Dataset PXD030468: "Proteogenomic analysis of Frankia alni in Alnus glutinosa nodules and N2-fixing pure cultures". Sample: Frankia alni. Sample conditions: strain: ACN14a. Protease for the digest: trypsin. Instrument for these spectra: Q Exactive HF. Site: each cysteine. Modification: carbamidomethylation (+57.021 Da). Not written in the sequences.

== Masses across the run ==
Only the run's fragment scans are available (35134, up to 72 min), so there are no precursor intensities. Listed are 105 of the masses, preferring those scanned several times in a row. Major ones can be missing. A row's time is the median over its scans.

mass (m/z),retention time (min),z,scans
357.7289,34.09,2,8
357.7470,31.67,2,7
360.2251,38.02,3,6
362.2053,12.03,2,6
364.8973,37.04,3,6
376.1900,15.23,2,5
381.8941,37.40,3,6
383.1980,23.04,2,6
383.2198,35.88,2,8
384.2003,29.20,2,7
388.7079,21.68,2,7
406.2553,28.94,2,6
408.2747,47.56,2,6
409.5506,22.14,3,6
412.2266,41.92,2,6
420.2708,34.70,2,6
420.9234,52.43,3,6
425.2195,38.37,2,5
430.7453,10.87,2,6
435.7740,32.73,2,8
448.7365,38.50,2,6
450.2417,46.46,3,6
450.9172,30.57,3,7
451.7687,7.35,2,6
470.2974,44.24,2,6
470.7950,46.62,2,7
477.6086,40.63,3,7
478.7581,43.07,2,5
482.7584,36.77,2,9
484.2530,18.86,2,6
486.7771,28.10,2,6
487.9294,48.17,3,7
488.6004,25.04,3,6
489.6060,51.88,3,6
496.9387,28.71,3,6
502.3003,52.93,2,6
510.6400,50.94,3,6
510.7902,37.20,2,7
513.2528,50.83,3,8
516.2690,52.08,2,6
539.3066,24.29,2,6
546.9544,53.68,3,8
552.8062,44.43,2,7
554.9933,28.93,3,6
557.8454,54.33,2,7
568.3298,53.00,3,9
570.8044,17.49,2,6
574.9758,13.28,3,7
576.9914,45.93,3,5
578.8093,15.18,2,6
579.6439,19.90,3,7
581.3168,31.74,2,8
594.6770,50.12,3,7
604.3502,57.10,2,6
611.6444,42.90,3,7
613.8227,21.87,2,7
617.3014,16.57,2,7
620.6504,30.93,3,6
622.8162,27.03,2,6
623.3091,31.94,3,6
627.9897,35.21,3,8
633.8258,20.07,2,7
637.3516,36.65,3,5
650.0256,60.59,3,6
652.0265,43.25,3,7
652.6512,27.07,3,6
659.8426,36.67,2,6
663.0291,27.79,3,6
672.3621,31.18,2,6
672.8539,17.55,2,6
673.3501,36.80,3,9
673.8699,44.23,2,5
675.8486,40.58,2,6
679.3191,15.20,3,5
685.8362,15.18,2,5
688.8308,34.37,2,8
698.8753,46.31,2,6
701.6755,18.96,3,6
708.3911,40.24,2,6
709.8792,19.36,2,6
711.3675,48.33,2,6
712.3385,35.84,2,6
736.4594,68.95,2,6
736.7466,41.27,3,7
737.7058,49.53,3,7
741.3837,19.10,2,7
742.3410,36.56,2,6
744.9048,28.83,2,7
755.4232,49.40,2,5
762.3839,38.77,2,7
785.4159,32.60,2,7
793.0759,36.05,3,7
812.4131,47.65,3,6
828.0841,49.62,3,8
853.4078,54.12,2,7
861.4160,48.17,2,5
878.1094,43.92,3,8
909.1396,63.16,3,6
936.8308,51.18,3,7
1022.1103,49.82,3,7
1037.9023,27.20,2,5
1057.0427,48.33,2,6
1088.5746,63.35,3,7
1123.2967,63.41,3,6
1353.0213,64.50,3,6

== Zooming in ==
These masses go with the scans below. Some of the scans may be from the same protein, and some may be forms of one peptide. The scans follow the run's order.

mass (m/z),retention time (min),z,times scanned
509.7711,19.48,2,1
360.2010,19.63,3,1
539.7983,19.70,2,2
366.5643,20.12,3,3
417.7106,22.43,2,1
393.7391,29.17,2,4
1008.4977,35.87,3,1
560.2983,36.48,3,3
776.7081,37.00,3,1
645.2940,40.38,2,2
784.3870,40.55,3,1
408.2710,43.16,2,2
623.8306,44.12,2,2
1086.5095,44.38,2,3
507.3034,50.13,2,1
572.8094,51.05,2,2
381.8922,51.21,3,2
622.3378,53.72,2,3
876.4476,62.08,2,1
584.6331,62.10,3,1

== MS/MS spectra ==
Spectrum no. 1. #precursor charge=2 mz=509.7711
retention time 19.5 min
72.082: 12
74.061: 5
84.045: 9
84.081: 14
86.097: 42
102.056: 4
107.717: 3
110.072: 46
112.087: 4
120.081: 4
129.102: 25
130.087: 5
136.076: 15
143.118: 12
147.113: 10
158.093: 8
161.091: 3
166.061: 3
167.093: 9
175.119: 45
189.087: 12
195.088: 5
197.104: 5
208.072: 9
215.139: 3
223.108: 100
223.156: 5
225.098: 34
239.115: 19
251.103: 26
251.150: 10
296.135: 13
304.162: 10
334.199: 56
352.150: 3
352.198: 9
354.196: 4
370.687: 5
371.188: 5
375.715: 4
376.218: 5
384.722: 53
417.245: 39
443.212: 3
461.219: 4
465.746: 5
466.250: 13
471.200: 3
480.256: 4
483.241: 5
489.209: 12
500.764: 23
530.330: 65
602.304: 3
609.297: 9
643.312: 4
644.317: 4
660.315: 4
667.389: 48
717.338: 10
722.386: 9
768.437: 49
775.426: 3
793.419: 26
ID: SYTHIIER
Reliability: 99%
Protein: Bifunctional protein FolD 1 (folD1, Q0RNE2)
Fragment assignments: 175.119 is y1; 304.162 is y2; 417.245 is y3; 530.330 is y4; 667.389 is y5; 334.199 is y5^2; 768.437 is y6; 384.722 is y6^2; 466.250 is y7^2; 251.103 is b2; 352.150 is b3; 489.209 is b4; 158.093 is y1-17; 375.715 is y6-18^2; 471.200 is b4-18; 223.108 is a2; 500.764 is prec-18^2; 223.156 is int. HI-28; 239.115 is int. TH; 251.150 is int. HI; 352.198 is int. THI; 74.061 is Imm-T; 84.045 is Imm-E-18; 86.097 is Imm-L/I; 102.056 is Imm-E; 110.072 is Imm-H; 112.087 is Imm-R-17; 136.076 is Imm-Y

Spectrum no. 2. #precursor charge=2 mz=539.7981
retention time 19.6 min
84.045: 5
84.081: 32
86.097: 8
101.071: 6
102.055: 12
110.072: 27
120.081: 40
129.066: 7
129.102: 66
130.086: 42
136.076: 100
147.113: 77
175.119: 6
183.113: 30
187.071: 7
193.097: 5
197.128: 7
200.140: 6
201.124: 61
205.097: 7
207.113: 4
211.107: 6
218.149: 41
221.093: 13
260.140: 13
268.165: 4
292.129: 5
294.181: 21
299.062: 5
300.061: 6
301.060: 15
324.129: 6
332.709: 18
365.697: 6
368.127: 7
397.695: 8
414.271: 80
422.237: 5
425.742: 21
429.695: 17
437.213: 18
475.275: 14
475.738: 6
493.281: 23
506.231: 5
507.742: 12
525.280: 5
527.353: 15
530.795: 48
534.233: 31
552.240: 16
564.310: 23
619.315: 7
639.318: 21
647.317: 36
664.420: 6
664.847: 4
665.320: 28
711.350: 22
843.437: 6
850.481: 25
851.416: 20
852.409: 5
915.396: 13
ID: EVGEHIPVAK
Reliability: 99%
Protein: Bifunctional protein FolD 1 (folD1, Q0RNE2)
Fragment assignments: 147.113 is y1; 218.149 is y2; 414.271 is y4; 527.353 is y5; 664.420 is y6; 332.709 is y6^2; 850.481 is y8; 425.742 is y8^2; 475.275 is y9^2; 552.240 is b5; 665.320 is b6; 129.102 is y1-18; 130.086 is y1-17; 200.140 is y2-18; 211.107 is b2-18; 534.233 is b5-18; 647.317 is b6-18; 843.437 is b8-18; 102.055 is a1; 201.124 is a2; 530.795 is prec-18^2; 187.071 is int. GE; 197.128 is int. PV; 268.165 is int. PVA; 324.129 is int. GEH; 437.213 is int. GEHI; 84.045 is Imm-E-18; 84.081 is Imm-K-17; 86.097 is Imm-L/I; 110.072 is Imm-H

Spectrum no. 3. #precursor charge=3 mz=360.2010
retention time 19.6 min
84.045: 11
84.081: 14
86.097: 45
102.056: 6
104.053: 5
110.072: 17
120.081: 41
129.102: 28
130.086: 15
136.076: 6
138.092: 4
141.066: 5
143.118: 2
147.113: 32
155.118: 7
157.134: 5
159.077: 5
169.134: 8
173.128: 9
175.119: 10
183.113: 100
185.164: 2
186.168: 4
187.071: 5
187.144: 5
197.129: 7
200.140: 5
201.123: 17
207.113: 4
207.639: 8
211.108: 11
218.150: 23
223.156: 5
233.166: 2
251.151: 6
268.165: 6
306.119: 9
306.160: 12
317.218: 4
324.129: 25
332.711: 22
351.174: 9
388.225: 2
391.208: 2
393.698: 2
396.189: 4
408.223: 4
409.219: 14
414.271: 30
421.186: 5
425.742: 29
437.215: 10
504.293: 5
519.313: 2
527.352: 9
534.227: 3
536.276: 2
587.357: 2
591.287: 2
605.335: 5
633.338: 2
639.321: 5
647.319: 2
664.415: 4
The same neutral mass as scan 2, at another charge and at about the same time. The peaks in common include scan 2's y1, y2, y4, y5, y6, y6^2 and y8^2.
ID: EVGEHIPVAK
Reliability: 99%
Protein: Bifunctional protein FolD 1 (folD1, Q0RNE2)
Fragment assignments: 147.113 is y1; 218.150 is y2; 317.218 is y3; 414.271 is y4; 207.639 is y4^2; 527.352 is y5; 664.415 is y6; 332.711 is y6^2; 425.742 is y8^2; 129.102 is y1-18; 130.086 is y1-17; 200.140 is y2-18; 388.225 is y7-18^2; 211.108 is b2-18; 534.227 is b5-18; 647.319 is b6-18; 102.056 is a1; 201.123 is a2; 268.165 is int. PVA; 306.119 is int. GEH-18; 324.129 is int. GEH; 437.215 is int. GEHI; 84.045 is Imm-E-18; 84.081 is Imm-K-17; 86.097 is Imm-L/I; 110.072 is Imm-H

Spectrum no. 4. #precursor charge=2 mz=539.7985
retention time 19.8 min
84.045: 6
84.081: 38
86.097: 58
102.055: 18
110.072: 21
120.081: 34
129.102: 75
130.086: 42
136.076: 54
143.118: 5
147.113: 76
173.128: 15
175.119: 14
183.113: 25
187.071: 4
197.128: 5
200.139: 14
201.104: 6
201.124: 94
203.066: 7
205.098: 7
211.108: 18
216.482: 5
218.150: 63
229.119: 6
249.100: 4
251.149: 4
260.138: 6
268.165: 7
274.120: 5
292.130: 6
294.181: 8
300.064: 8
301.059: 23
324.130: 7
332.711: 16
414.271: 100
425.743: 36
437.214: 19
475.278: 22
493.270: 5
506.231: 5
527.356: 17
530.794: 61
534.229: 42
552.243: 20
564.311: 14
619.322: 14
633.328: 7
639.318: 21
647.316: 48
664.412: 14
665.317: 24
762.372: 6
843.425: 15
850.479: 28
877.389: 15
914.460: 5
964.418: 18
The same precursor as scan 2 and at about the same time. Shared peaks include that scan's y2, y4, y5, y6, y6^2, y8, y8^2 and y9^2.
ID: EVGEHIPVAK
Reliability: 99%
Protein: Bifunctional protein FolD 1 (folD1, Q0RNE2)
Fragment assignments: 147.113 is y1; 218.150 is y2; 414.271 is y4; 527.356 is y5; 664.412 is y6; 332.711 is y6^2; 850.479 is y8; 425.743 is y8^2; 475.278 is y9^2; 229.119 is b2; 552.243 is b5; 762.372 is b7; 129.102 is y1-18; 130.086 is y1-17; 200.139 is y2-18; 211.108 is b2-18; 534.229 is b5-18; 647.316 is b6-18; 102.055 is a1; 201.124 is a2; 530.794 is prec-18^2; 187.071 is int. GE; 197.128 is int. PV; 251.149 is int. HI; 268.165 is int. PVA; 324.130 is int. GEH; 437.214 is int. GEHI; 84.045 is Imm-E-18; 84.081 is Imm-K-17; 86.097 is Imm-L/I; 110.072 is Imm-H

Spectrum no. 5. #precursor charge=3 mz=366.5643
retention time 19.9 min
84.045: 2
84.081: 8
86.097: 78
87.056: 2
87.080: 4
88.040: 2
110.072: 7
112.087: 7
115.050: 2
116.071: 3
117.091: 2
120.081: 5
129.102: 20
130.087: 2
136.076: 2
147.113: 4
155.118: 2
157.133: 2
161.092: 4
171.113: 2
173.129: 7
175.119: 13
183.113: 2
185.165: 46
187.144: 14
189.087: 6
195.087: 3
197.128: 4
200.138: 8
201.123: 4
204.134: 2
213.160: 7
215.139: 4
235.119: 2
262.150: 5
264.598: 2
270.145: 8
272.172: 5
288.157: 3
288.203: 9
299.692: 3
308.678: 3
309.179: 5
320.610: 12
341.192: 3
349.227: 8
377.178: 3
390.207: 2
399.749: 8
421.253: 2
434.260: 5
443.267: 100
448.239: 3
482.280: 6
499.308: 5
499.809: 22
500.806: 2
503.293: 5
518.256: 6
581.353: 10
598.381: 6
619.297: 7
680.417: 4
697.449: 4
ID: unidentified

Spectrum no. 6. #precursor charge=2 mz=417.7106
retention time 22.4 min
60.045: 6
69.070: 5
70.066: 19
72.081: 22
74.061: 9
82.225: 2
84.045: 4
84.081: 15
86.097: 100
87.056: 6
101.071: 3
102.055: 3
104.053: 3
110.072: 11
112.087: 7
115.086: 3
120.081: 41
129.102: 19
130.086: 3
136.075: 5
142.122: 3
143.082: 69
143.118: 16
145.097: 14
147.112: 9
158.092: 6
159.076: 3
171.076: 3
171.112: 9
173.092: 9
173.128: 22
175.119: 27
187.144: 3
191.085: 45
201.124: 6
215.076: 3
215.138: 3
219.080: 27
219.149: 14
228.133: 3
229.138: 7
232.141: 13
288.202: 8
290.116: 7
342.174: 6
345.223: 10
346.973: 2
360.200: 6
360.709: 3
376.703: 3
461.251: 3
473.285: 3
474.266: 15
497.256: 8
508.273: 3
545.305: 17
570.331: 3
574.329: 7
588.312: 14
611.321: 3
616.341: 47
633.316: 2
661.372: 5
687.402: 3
ID: SMAAEIGR
Reliability: 99%
Protein: Bifunctional protein FolD 1 (folD1, Q0RNE2)
Fragment assignments: 175.119 is y1; 232.141 is y2; 345.223 is y3; 474.266 is y4; 545.305 is y5; 616.341 is y6; 219.080 is b2; 290.116 is b3; 158.092 is y1-17; 60.045 is a1; 191.085 is a2; 115.086 is int. AA-28; 143.082 is int. AA; 143.118 is int. IG-28; 171.112 is int. IG; 84.045 is Imm-E-18; 86.097 is Imm-L/I; 102.055 is Imm-E; 104.053 is Imm-M; 112.087 is Imm-R-17

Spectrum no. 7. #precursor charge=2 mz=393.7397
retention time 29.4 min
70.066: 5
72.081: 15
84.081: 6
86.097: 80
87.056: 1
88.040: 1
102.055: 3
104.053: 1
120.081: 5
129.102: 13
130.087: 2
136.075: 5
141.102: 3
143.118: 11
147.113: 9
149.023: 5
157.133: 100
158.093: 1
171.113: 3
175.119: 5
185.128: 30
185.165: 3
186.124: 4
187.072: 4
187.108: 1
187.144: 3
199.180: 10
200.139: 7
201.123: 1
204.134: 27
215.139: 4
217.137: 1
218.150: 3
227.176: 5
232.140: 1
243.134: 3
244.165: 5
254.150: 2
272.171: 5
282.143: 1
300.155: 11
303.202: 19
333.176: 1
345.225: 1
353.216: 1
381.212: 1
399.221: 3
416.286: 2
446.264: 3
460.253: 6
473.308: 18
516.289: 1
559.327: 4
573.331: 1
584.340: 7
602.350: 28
ID: none found

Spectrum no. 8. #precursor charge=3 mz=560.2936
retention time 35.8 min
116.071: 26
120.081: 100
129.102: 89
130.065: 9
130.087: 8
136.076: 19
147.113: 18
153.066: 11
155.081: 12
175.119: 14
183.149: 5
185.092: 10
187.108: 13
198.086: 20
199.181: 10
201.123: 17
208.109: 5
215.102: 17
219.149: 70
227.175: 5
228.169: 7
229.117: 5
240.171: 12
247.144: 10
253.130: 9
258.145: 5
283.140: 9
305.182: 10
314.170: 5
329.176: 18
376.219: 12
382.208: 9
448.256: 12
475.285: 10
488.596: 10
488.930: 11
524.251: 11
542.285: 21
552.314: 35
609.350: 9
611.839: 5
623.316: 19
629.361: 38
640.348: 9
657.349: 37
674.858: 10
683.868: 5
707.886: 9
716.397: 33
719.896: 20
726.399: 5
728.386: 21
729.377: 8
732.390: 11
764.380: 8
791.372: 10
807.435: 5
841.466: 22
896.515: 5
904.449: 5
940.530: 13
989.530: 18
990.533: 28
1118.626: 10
ID: GSAPSGPGGAVLAPHGLHP
Reliability: 99%
Protein: Integral membrane protein (FRAAL6563, Q0RBJ8)
Fragment assignments: 116.071 is y1; 253.130 is y2; 657.349 is y6; 329.176 is y6^2; 728.386 is y7; 841.466 is y8; 940.530 is y9; 611.839 is y13^2; 640.348 is y14^2; 683.868 is y15^2; 732.390 is y16^2; 488.596 is y16^3; 674.858 is y15-18^2; 198.086 is b3-18; 488.930 is y16^3 isotope

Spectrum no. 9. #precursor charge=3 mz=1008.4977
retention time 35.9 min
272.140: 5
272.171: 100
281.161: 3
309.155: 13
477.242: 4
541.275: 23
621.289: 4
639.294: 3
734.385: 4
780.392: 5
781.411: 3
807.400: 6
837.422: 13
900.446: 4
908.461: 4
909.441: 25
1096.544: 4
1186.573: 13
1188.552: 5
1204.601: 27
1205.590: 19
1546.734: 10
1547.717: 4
ID: NPTGTPAPAPASAAPPNPASGTTSAGPAAPGDPR picked at isotope +2
Reliability: 60%
Next best: other (40%)
Protein: Integral membrane protein (FRAAL6563, Q0RBJ8), if the peptide is right
Fragment assignments: 272.171 is y2; 541.275 is y5; 780.392 is y8; 837.422 is y9; 908.461 is y10; 1096.544 is y12; 909.441 is y20^2; 807.400 is b9; 1204.601 is b14; 900.446 is y20-18^2; 1186.573 is b14-18; 309.155 is int. PPN

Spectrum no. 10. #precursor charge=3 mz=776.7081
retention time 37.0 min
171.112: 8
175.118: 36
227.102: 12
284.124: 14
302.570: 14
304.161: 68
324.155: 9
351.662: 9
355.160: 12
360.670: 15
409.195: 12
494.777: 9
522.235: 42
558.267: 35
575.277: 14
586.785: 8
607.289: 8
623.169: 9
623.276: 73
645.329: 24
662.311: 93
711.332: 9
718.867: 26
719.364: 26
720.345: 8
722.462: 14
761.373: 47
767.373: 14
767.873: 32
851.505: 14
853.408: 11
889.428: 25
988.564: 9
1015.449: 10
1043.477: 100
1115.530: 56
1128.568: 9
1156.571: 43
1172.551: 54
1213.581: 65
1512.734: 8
ID: RSYDTPPPEIGPEQVSGVDER
Reliability: 99%
Protein: 2,3-bisphosphoglycerate-dependent phosphoglycerate mutase (gpmA, Q0RS35)
Fragment assignments: 175.118 is y1; 304.161 is y2; 575.277 is y5; 662.311 is y6; 761.373 is y7; 889.428 is y8; 1115.530 is y10; 558.267 is y10^2; 1172.551 is y11; 586.785 is y11^2; 853.408 is y16^2; 522.235 is b4; 623.276 is b5; 720.345 is b6; 360.670 is b6^2; 409.195 is b7^2; 1043.477 is b9; 1156.571 is b10; 1213.581 is b11; 607.289 is b11^2; 351.662 is b6-18^2; 711.332 is b13-18^2; 1128.568 is a10; 171.112 is int. IG; 227.102 is int. PE; 284.124 is int. GPE; 324.155 is int. PPE; 355.160 is int. PEQ

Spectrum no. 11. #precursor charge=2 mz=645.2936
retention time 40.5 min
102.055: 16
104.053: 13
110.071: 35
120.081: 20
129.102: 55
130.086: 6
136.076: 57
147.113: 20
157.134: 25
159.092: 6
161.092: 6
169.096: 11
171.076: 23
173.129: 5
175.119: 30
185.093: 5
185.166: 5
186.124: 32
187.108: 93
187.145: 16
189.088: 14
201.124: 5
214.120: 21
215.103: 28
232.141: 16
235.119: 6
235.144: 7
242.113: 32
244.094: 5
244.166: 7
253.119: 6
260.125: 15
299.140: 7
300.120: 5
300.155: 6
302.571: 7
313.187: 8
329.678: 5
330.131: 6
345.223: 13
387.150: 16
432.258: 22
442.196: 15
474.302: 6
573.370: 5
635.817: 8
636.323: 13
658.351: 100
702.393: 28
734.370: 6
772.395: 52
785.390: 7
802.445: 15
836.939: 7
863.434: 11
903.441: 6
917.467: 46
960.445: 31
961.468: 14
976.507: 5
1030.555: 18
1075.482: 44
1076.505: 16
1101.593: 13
ID: DVDGMNPESLGR
Reliability: 99%
Protein: Bifunctional protein FolD 1 (folD1, Q0RNE2)
Fragment assignments: 175.119 is y1; 232.141 is y2; 345.223 is y3; 432.258 is y4; 658.351 is y6; 329.678 is y6^2; 772.395 is y7; 903.441 is y8; 960.445 is y9; 1075.482 is y10; 215.103 is b2; 330.131 is b3; 387.150 is b4; 187.108 is a2; 102.055 is Imm-E; 104.053 is Imm-M

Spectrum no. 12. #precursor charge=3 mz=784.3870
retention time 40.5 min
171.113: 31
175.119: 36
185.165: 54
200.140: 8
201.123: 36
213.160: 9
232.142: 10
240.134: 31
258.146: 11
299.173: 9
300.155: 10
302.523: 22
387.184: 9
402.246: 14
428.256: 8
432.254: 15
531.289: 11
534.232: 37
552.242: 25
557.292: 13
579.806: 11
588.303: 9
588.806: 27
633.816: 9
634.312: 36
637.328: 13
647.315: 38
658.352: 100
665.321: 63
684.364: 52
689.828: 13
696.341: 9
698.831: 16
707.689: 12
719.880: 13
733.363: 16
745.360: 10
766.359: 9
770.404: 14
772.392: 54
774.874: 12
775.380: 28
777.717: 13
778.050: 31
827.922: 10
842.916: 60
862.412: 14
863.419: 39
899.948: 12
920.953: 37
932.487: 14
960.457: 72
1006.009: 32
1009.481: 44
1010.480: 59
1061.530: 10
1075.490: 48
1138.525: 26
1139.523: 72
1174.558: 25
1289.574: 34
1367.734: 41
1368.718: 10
ID: EVGEHIPVAKDVDGMNPESLGR picked at isotope +2
Reliability: 99%
Protein: Bifunctional protein FolD 1 (folD1, Q0RNE2)
Fragment assignments: 175.119 is y1; 232.142 is y2; 432.254 is y4; 658.352 is y6; 772.392 is y7; 960.457 is y9; 1075.490 is y10; 1174.558 is y11; 1289.574 is y12; 842.916 is y16^2; 707.689 is y20^3; 552.242 is b5; 665.321 is b6; 932.487 is b9; 588.303 is b11^2; 534.232 is b5-18; 647.315 is b6-18; 201.123 is a2; 258.146 is a3; 637.328 is a6; 777.717 is prec-18^3; 778.050 is prec-17^3; 171.113 is int. VA; 200.140 is int. AK; 588.806 is b11^2 isotope

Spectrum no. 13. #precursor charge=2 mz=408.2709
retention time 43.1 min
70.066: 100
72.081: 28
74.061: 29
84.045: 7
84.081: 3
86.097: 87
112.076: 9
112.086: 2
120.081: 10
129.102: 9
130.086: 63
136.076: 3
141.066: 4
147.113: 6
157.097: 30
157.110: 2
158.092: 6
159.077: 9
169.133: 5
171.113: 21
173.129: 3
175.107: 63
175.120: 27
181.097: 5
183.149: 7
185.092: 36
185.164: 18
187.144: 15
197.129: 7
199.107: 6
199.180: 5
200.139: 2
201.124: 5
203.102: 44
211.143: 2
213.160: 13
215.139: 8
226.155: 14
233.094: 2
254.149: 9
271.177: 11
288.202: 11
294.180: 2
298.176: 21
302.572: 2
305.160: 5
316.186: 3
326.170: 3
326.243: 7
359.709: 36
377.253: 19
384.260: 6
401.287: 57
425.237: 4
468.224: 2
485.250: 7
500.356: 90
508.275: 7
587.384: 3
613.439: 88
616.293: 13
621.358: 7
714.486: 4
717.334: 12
ID: TTLVLLR
Reliability: 99%
Protein: 2,3-bisphosphoglycerate-dependent phosphoglycerate mutase (gpmA, Q0RS35)
Fragment assignments: 175.120 is y1; 288.202 is y2; 401.287 is y3; 500.356 is y4; 613.439 is y5; 714.486 is y6; 203.102 is b2; 316.186 is b3; 158.092 is y1-17; 271.177 is y2-17; 384.260 is y3-17; 185.092 is b2-18; 298.176 is b3-18; 74.061 is a1; 175.107 is a2; 185.164 is int. LV-28; 187.144 is int. TL-28; 197.129 is int. TL-18; 213.160 is int. LV; 215.139 is int. TL; 326.243 is int. LVL; 72.081 is Imm-V; 86.097 is Imm-L/I; 112.086 is Imm-R-17

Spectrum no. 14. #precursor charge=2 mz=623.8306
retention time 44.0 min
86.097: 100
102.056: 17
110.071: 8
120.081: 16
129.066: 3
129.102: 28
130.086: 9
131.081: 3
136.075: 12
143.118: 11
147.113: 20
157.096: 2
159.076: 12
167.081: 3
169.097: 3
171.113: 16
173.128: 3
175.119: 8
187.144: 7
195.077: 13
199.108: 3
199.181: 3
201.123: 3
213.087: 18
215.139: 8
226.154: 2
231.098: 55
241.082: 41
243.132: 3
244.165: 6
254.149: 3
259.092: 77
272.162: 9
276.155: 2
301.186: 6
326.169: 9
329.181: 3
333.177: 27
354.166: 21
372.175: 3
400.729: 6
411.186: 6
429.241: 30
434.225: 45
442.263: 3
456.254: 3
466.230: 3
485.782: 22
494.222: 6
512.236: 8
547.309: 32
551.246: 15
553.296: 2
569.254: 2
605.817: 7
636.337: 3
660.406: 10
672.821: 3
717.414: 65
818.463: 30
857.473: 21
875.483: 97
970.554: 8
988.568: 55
ID: no reliable match

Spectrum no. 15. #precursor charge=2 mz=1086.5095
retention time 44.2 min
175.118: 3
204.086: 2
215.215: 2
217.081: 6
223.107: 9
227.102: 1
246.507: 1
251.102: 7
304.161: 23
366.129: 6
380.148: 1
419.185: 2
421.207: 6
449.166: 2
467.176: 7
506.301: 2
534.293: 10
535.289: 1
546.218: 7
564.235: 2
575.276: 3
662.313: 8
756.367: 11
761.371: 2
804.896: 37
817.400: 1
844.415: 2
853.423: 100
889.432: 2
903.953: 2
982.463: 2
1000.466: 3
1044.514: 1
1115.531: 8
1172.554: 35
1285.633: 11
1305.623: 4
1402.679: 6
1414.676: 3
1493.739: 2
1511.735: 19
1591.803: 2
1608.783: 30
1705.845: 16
Compared with scan 10, this peptide measures about 156.10 Da lighter. The peaks in common include scan 10's y2, y5, y6, y7, y8, y10, y11 and y16^2. Moved by the same mass: scan 10's b4 to 366.129 (b3 here), b5 to 467.176 (b4 here), b6 to 564.235 (b5 here), b10 to 1000.466 (b9 here).
ID: SYDTPPPEIGPEQVSGVDER
Reliability: 99%
Protein: 2,3-bisphosphoglycerate-dependent phosphoglycerate mutase (gpmA, Q0RS35)
Fragment assignments: 175.118 is y1; 304.161 is y2; 419.185 is y3; 575.276 is y5; 662.313 is y6; 761.371 is y7; 889.432 is y8; 1115.531 is y10; 1172.554 is y11; 1285.633 is y12; 1414.676 is y13; 1511.735 is y14; 756.367 is y14^2; 1608.783 is y15; 804.896 is y15^2; 1705.845 is y16; 853.423 is y16^2; 903.953 is y17^2; 251.102 is b2; 366.129 is b3; 467.176 is b4; 564.235 is b5; 1000.466 is b9; 1493.739 is y14-18; 844.415 is y16-18^2; 449.166 is b4-18; 546.218 is b5-18; 982.463 is b9-18; 223.107 is a2; 217.081 is int. DT; 227.102 is int. PE; 421.207 is int. PPPE; 534.293 is int. PPPEI

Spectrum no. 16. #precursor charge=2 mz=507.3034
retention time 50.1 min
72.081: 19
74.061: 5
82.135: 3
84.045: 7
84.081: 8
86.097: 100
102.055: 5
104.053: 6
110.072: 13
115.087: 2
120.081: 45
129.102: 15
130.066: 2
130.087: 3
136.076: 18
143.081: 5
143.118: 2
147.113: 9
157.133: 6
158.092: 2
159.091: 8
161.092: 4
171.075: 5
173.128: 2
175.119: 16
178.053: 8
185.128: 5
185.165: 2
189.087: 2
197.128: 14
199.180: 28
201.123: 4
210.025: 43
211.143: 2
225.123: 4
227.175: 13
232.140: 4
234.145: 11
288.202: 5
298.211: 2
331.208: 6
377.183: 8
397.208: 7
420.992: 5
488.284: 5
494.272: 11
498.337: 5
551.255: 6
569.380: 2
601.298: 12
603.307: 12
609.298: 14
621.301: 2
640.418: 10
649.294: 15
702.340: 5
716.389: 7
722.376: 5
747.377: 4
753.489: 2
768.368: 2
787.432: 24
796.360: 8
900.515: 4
ID: LLALDAELR
Reliability: 99%
Protein: ABC transporter ATP-binding subunit (FRAAL6277, Q0RCC6)
Fragment assignments: 175.119 is y1; 288.202 is y2; 488.284 is y4; 603.307 is y5; 716.389 is y6; 787.432 is y7; 900.515 is y8; 227.175 is b2; 298.211 is b3; 158.092 is y1-17; 199.180 is a2; 84.045 is Imm-E-18; 86.097 is Imm-L/I; 102.055 is Imm-E
Further peaks fit a co-eluting peptide: RFESEFLDYVGR (3+, m/z 506.58): 232.140 is y2; 331.208 is y3; 494.272 is y4; 609.298 is y5; 649.294 is b5; 796.360 is b6

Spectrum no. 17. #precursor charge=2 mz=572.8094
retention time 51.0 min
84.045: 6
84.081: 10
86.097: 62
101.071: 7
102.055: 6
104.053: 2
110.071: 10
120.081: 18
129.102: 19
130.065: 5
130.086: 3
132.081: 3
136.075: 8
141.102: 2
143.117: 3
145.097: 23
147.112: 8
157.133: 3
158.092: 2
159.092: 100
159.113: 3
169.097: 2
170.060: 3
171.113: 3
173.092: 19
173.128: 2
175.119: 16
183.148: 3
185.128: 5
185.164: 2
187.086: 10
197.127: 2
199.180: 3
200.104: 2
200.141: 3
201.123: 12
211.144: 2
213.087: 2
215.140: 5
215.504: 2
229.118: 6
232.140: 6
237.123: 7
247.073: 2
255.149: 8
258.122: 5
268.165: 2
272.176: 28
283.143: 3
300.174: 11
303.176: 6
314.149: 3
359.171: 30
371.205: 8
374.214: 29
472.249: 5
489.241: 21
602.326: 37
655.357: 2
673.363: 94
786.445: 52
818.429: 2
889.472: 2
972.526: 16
ID: TAWLALDAAGR
Reliability: 99%
Protein: 2,3-bisphosphoglycerate-dependent phosphoglycerate mutase (gpmA, Q0RS35)
Fragment assignments: 175.119 is y1; 232.140 is y2; 303.176 is y3; 374.214 is y4; 489.241 is y5; 602.326 is y6; 673.363 is y7; 786.445 is y8; 972.526 is y9; 173.092 is b2; 359.171 is b3; 158.092 is y1-17; 655.357 is y7-18; 145.097 is a2; 157.133 is int. LA-28; 185.128 is int. LA; 200.104 is int. AAG; 201.123 is int. LD-28; 229.118 is int. LD; 258.122 is int. AW; 371.205 is int. AWL; 86.097 is Imm-L/I; 159.092 is Imm-W

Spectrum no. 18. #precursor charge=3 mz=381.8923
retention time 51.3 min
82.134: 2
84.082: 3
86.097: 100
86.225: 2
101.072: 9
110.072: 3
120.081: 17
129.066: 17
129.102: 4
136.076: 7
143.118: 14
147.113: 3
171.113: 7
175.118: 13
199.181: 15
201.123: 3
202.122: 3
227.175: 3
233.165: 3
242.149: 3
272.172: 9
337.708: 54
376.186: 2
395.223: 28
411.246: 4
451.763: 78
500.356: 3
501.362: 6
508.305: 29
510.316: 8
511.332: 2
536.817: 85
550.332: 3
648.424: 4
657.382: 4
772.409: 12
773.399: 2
ID: AGLLDFVRPR
Reliability: 99%
Protein: ATP binding protein (FRAAL1291, Q0RR70)
Fragment assignments: 175.118 is y1; 272.172 is y2; 337.708 is y5^2; 395.223 is y6^2; 451.763 is y7^2; 508.305 is y8^2; 536.817 is y9^2; 129.066 is b2; 242.149 is b3; 411.246 is y3-17; 510.316 is y4-17; 657.382 is y5-17; 772.409 is y6-17; 101.072 is a2; 143.118 is int. GL-28; 171.113 is int. GL; 199.181 is int. LL-28; 227.175 is int. LL; 376.186 is int. LDF; 86.097 is Imm-L/I; 120.081 is Imm-F

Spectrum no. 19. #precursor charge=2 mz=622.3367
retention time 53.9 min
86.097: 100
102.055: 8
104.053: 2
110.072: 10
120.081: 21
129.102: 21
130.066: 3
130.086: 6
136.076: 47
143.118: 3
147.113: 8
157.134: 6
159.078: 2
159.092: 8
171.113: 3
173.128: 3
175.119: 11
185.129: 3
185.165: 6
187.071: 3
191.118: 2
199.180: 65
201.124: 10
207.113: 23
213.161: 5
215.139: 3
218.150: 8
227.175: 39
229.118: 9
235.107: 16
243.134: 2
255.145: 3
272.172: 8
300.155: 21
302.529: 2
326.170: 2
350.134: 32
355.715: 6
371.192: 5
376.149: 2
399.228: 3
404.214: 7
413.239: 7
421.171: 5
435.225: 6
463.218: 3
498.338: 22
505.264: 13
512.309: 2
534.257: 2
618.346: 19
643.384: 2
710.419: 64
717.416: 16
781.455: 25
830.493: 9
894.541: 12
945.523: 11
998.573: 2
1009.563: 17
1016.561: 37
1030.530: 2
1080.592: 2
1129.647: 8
ID: YADLAPDLIPR
Reliability: 99%
Protein: 2,3-bisphosphoglycerate-dependent phosphoglycerate mutase (gpmA, Q0RS35)
Fragment assignments: 175.119 is y1; 272.172 is y2; 498.338 is y4; 710.419 is y6; 355.715 is y6^2; 781.455 is y7; 894.541 is y8; 1009.563 is y9; 1080.592 is y10; 235.107 is b2; 350.134 is b3; 463.218 is b4; 534.257 is b5; 255.145 is y2-17; 207.113 is a2; 435.225 is a4; 157.134 is int. LA-28; 159.078 is int. AD-28; 185.129 is int. LA; 187.071 is int. AD; 199.180 is int. LI-28; 201.124 is int. DL-28; 227.175 is int. LI; 229.118 is int. DL; 300.155 is int. ADL; 326.170 is int. PDL; 371.192 is int. ADLA; 86.097 is Imm-L/I; 136.076 is Imm-Y

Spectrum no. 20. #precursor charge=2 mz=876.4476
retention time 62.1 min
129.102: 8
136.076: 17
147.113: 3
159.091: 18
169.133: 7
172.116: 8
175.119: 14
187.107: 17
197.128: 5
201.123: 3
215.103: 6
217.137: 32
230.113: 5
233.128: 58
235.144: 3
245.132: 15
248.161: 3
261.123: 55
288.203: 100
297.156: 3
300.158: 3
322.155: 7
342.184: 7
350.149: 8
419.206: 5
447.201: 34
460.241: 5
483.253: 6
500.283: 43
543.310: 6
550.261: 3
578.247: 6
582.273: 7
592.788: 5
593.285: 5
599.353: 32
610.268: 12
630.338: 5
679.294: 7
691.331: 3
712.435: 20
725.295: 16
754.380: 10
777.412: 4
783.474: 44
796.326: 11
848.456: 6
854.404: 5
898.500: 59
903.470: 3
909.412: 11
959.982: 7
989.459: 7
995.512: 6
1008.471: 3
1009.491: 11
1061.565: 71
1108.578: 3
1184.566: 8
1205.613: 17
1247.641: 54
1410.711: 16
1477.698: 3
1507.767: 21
ID: MLPYWYDAIVPDLR
Reliability: 99%
Protein: 2,3-bisphosphoglycerate-dependent phosphoglycerate mutase (gpmA, Q0RS35)
Fragment assignments: 175.119 is y1; 288.203 is y2; 500.283 is y4; 599.353 is y5; 712.435 is y6; 783.474 is y7; 898.500 is y8; 1061.565 is y9; 1247.641 is y10; 1410.711 is y11; 1507.767 is y12; 754.380 is y12^2; 245.132 is b2; 342.184 is b3; 691.331 is b5; 483.253 is y4-17; 217.137 is a2; 169.133 is int. VP-28; 197.128 is int. VP; 233.128 is int. PY-28; 261.123 is int. PY; 300.158 is int. DAI; 322.155 is int. YW-28; 350.149 is int. YW; 447.201 is int. PYW; 610.268 is int. PYWY; 725.295 is int. PYWYD; 796.326 is int. PYWYDA; 136.076 is Imm-Y; 159.091 is Imm-W

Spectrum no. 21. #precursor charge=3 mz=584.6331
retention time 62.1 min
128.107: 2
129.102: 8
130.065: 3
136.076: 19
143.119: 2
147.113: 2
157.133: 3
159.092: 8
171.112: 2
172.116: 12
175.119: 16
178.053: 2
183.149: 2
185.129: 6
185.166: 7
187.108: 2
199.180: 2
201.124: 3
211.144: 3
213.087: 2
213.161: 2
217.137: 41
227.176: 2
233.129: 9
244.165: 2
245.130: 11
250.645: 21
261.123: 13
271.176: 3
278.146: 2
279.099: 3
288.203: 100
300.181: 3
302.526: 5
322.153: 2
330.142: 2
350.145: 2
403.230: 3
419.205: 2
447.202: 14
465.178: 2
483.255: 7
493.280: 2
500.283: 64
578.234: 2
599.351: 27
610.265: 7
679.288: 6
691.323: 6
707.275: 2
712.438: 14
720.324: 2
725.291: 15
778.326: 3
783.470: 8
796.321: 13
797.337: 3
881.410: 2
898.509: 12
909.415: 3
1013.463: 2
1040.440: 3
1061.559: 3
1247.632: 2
Same neutral mass as scan 20, in a different charge state and at about the same time. The peaks in common include that scan's y2, y4, y5, y6, y7, y8, y9 and y10.
ID: MLPYWYDAIVPDLR
Reliability: 99%
Protein: 2,3-bisphosphoglycerate-dependent phosphoglycerate mutase (gpmA, Q0RS35)
Fragment assignments: 175.119 is y1; 288.203 is y2; 403.230 is y3; 500.283 is y4; 250.645 is y4^2; 599.351 is y5; 300.181 is y5^2; 712.438 is y6; 783.470 is y7; 898.509 is y8; 1061.559 is y9; 1247.632 is y10; 245.130 is b2; 691.323 is b5; 1040.440 is b8; 271.176 is y2-17; 483.255 is y4-17; 217.137 is a2; 157.133 is int. AI-28; 183.149 is int. LP-28; 185.129 is int. AI; 185.166 is int. IV-28; 211.144 is int. LP; 213.087 is int. PD; 213.161 is int. IV; 233.129 is int. PY-28; 261.123 is int. PY; 279.099 is int. YD; 447.202 is int. PYW; 465.178 is int. WYD; 610.265 is int. PYWY; 725.291 is int. PYWYD; 136.076 is Imm-Y; 159.092 is Imm-W

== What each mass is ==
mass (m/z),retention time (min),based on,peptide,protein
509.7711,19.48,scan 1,SYTHIIER,folD1
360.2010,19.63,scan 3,EVGEHIPVAK,folD1
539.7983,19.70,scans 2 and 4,EVGEHIPVAK,folD1
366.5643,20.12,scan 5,unassigned,-
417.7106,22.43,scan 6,SMAAEIGR,folD1
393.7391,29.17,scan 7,unassigned,-
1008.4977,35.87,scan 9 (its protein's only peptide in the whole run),NPTGTPAPAPASAAPPNPASGTTSAGPAAPGDPR picked at isotope +2 (uncertain),"Integral membrane protein (Q0RBJ8), if the peptide is right (rests on one peptide)"
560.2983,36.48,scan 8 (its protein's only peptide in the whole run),GSAPSGPGGAVLAPHGLHP,Integral membrane protein (Q0RBJ8) (rests on one peptide)
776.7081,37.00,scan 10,RSYDTPPPEIGPEQVSGVDER,gpmA
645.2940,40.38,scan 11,DVDGMNPESLGR,folD1
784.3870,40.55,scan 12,EVGEHIPVAKDVDGMNPESLGR picked at isotope +2,folD1
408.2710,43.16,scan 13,TTLVLLR,gpmA
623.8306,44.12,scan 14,unassigned,-
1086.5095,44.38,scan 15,SYDTPPPEIGPEQVSGVDER,gpmA
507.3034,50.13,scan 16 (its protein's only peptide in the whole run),LLALDAELR,ABC transporter ATP-binding subunit (Q0RCC6) (rests on one peptide)
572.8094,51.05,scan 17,TAWLALDAAGR,gpmA
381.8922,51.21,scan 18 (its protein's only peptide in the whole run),AGLLDFVRPR,ATP binding protein (Q0RR70) (rests on one peptide)
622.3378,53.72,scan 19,YADLAPDLIPR,gpmA
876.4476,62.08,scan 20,MLPYWYDAIVPDLR,gpmA
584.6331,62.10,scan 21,MLPYWYDAIVPDLR,gpmA

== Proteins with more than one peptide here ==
- Scans 1, 2, 3, 4, 6, 11 and 12: 5 peptides of Bifunctional protein FolD 1 (folD1, Q0RNE2). These scans cover residues 8-15, 46-53 and 104-125 of its 276 residues.
- Scans 10, 13, 15, 17, 19, 20 and 21: 6 peptides of 2,3-bisphosphoglycerate-dependent phosphoglycerate mutase (gpmA, Q0RS35). These scans cover residues 2-8, 64-74, 115-146 and 157-170 of its 244 residues.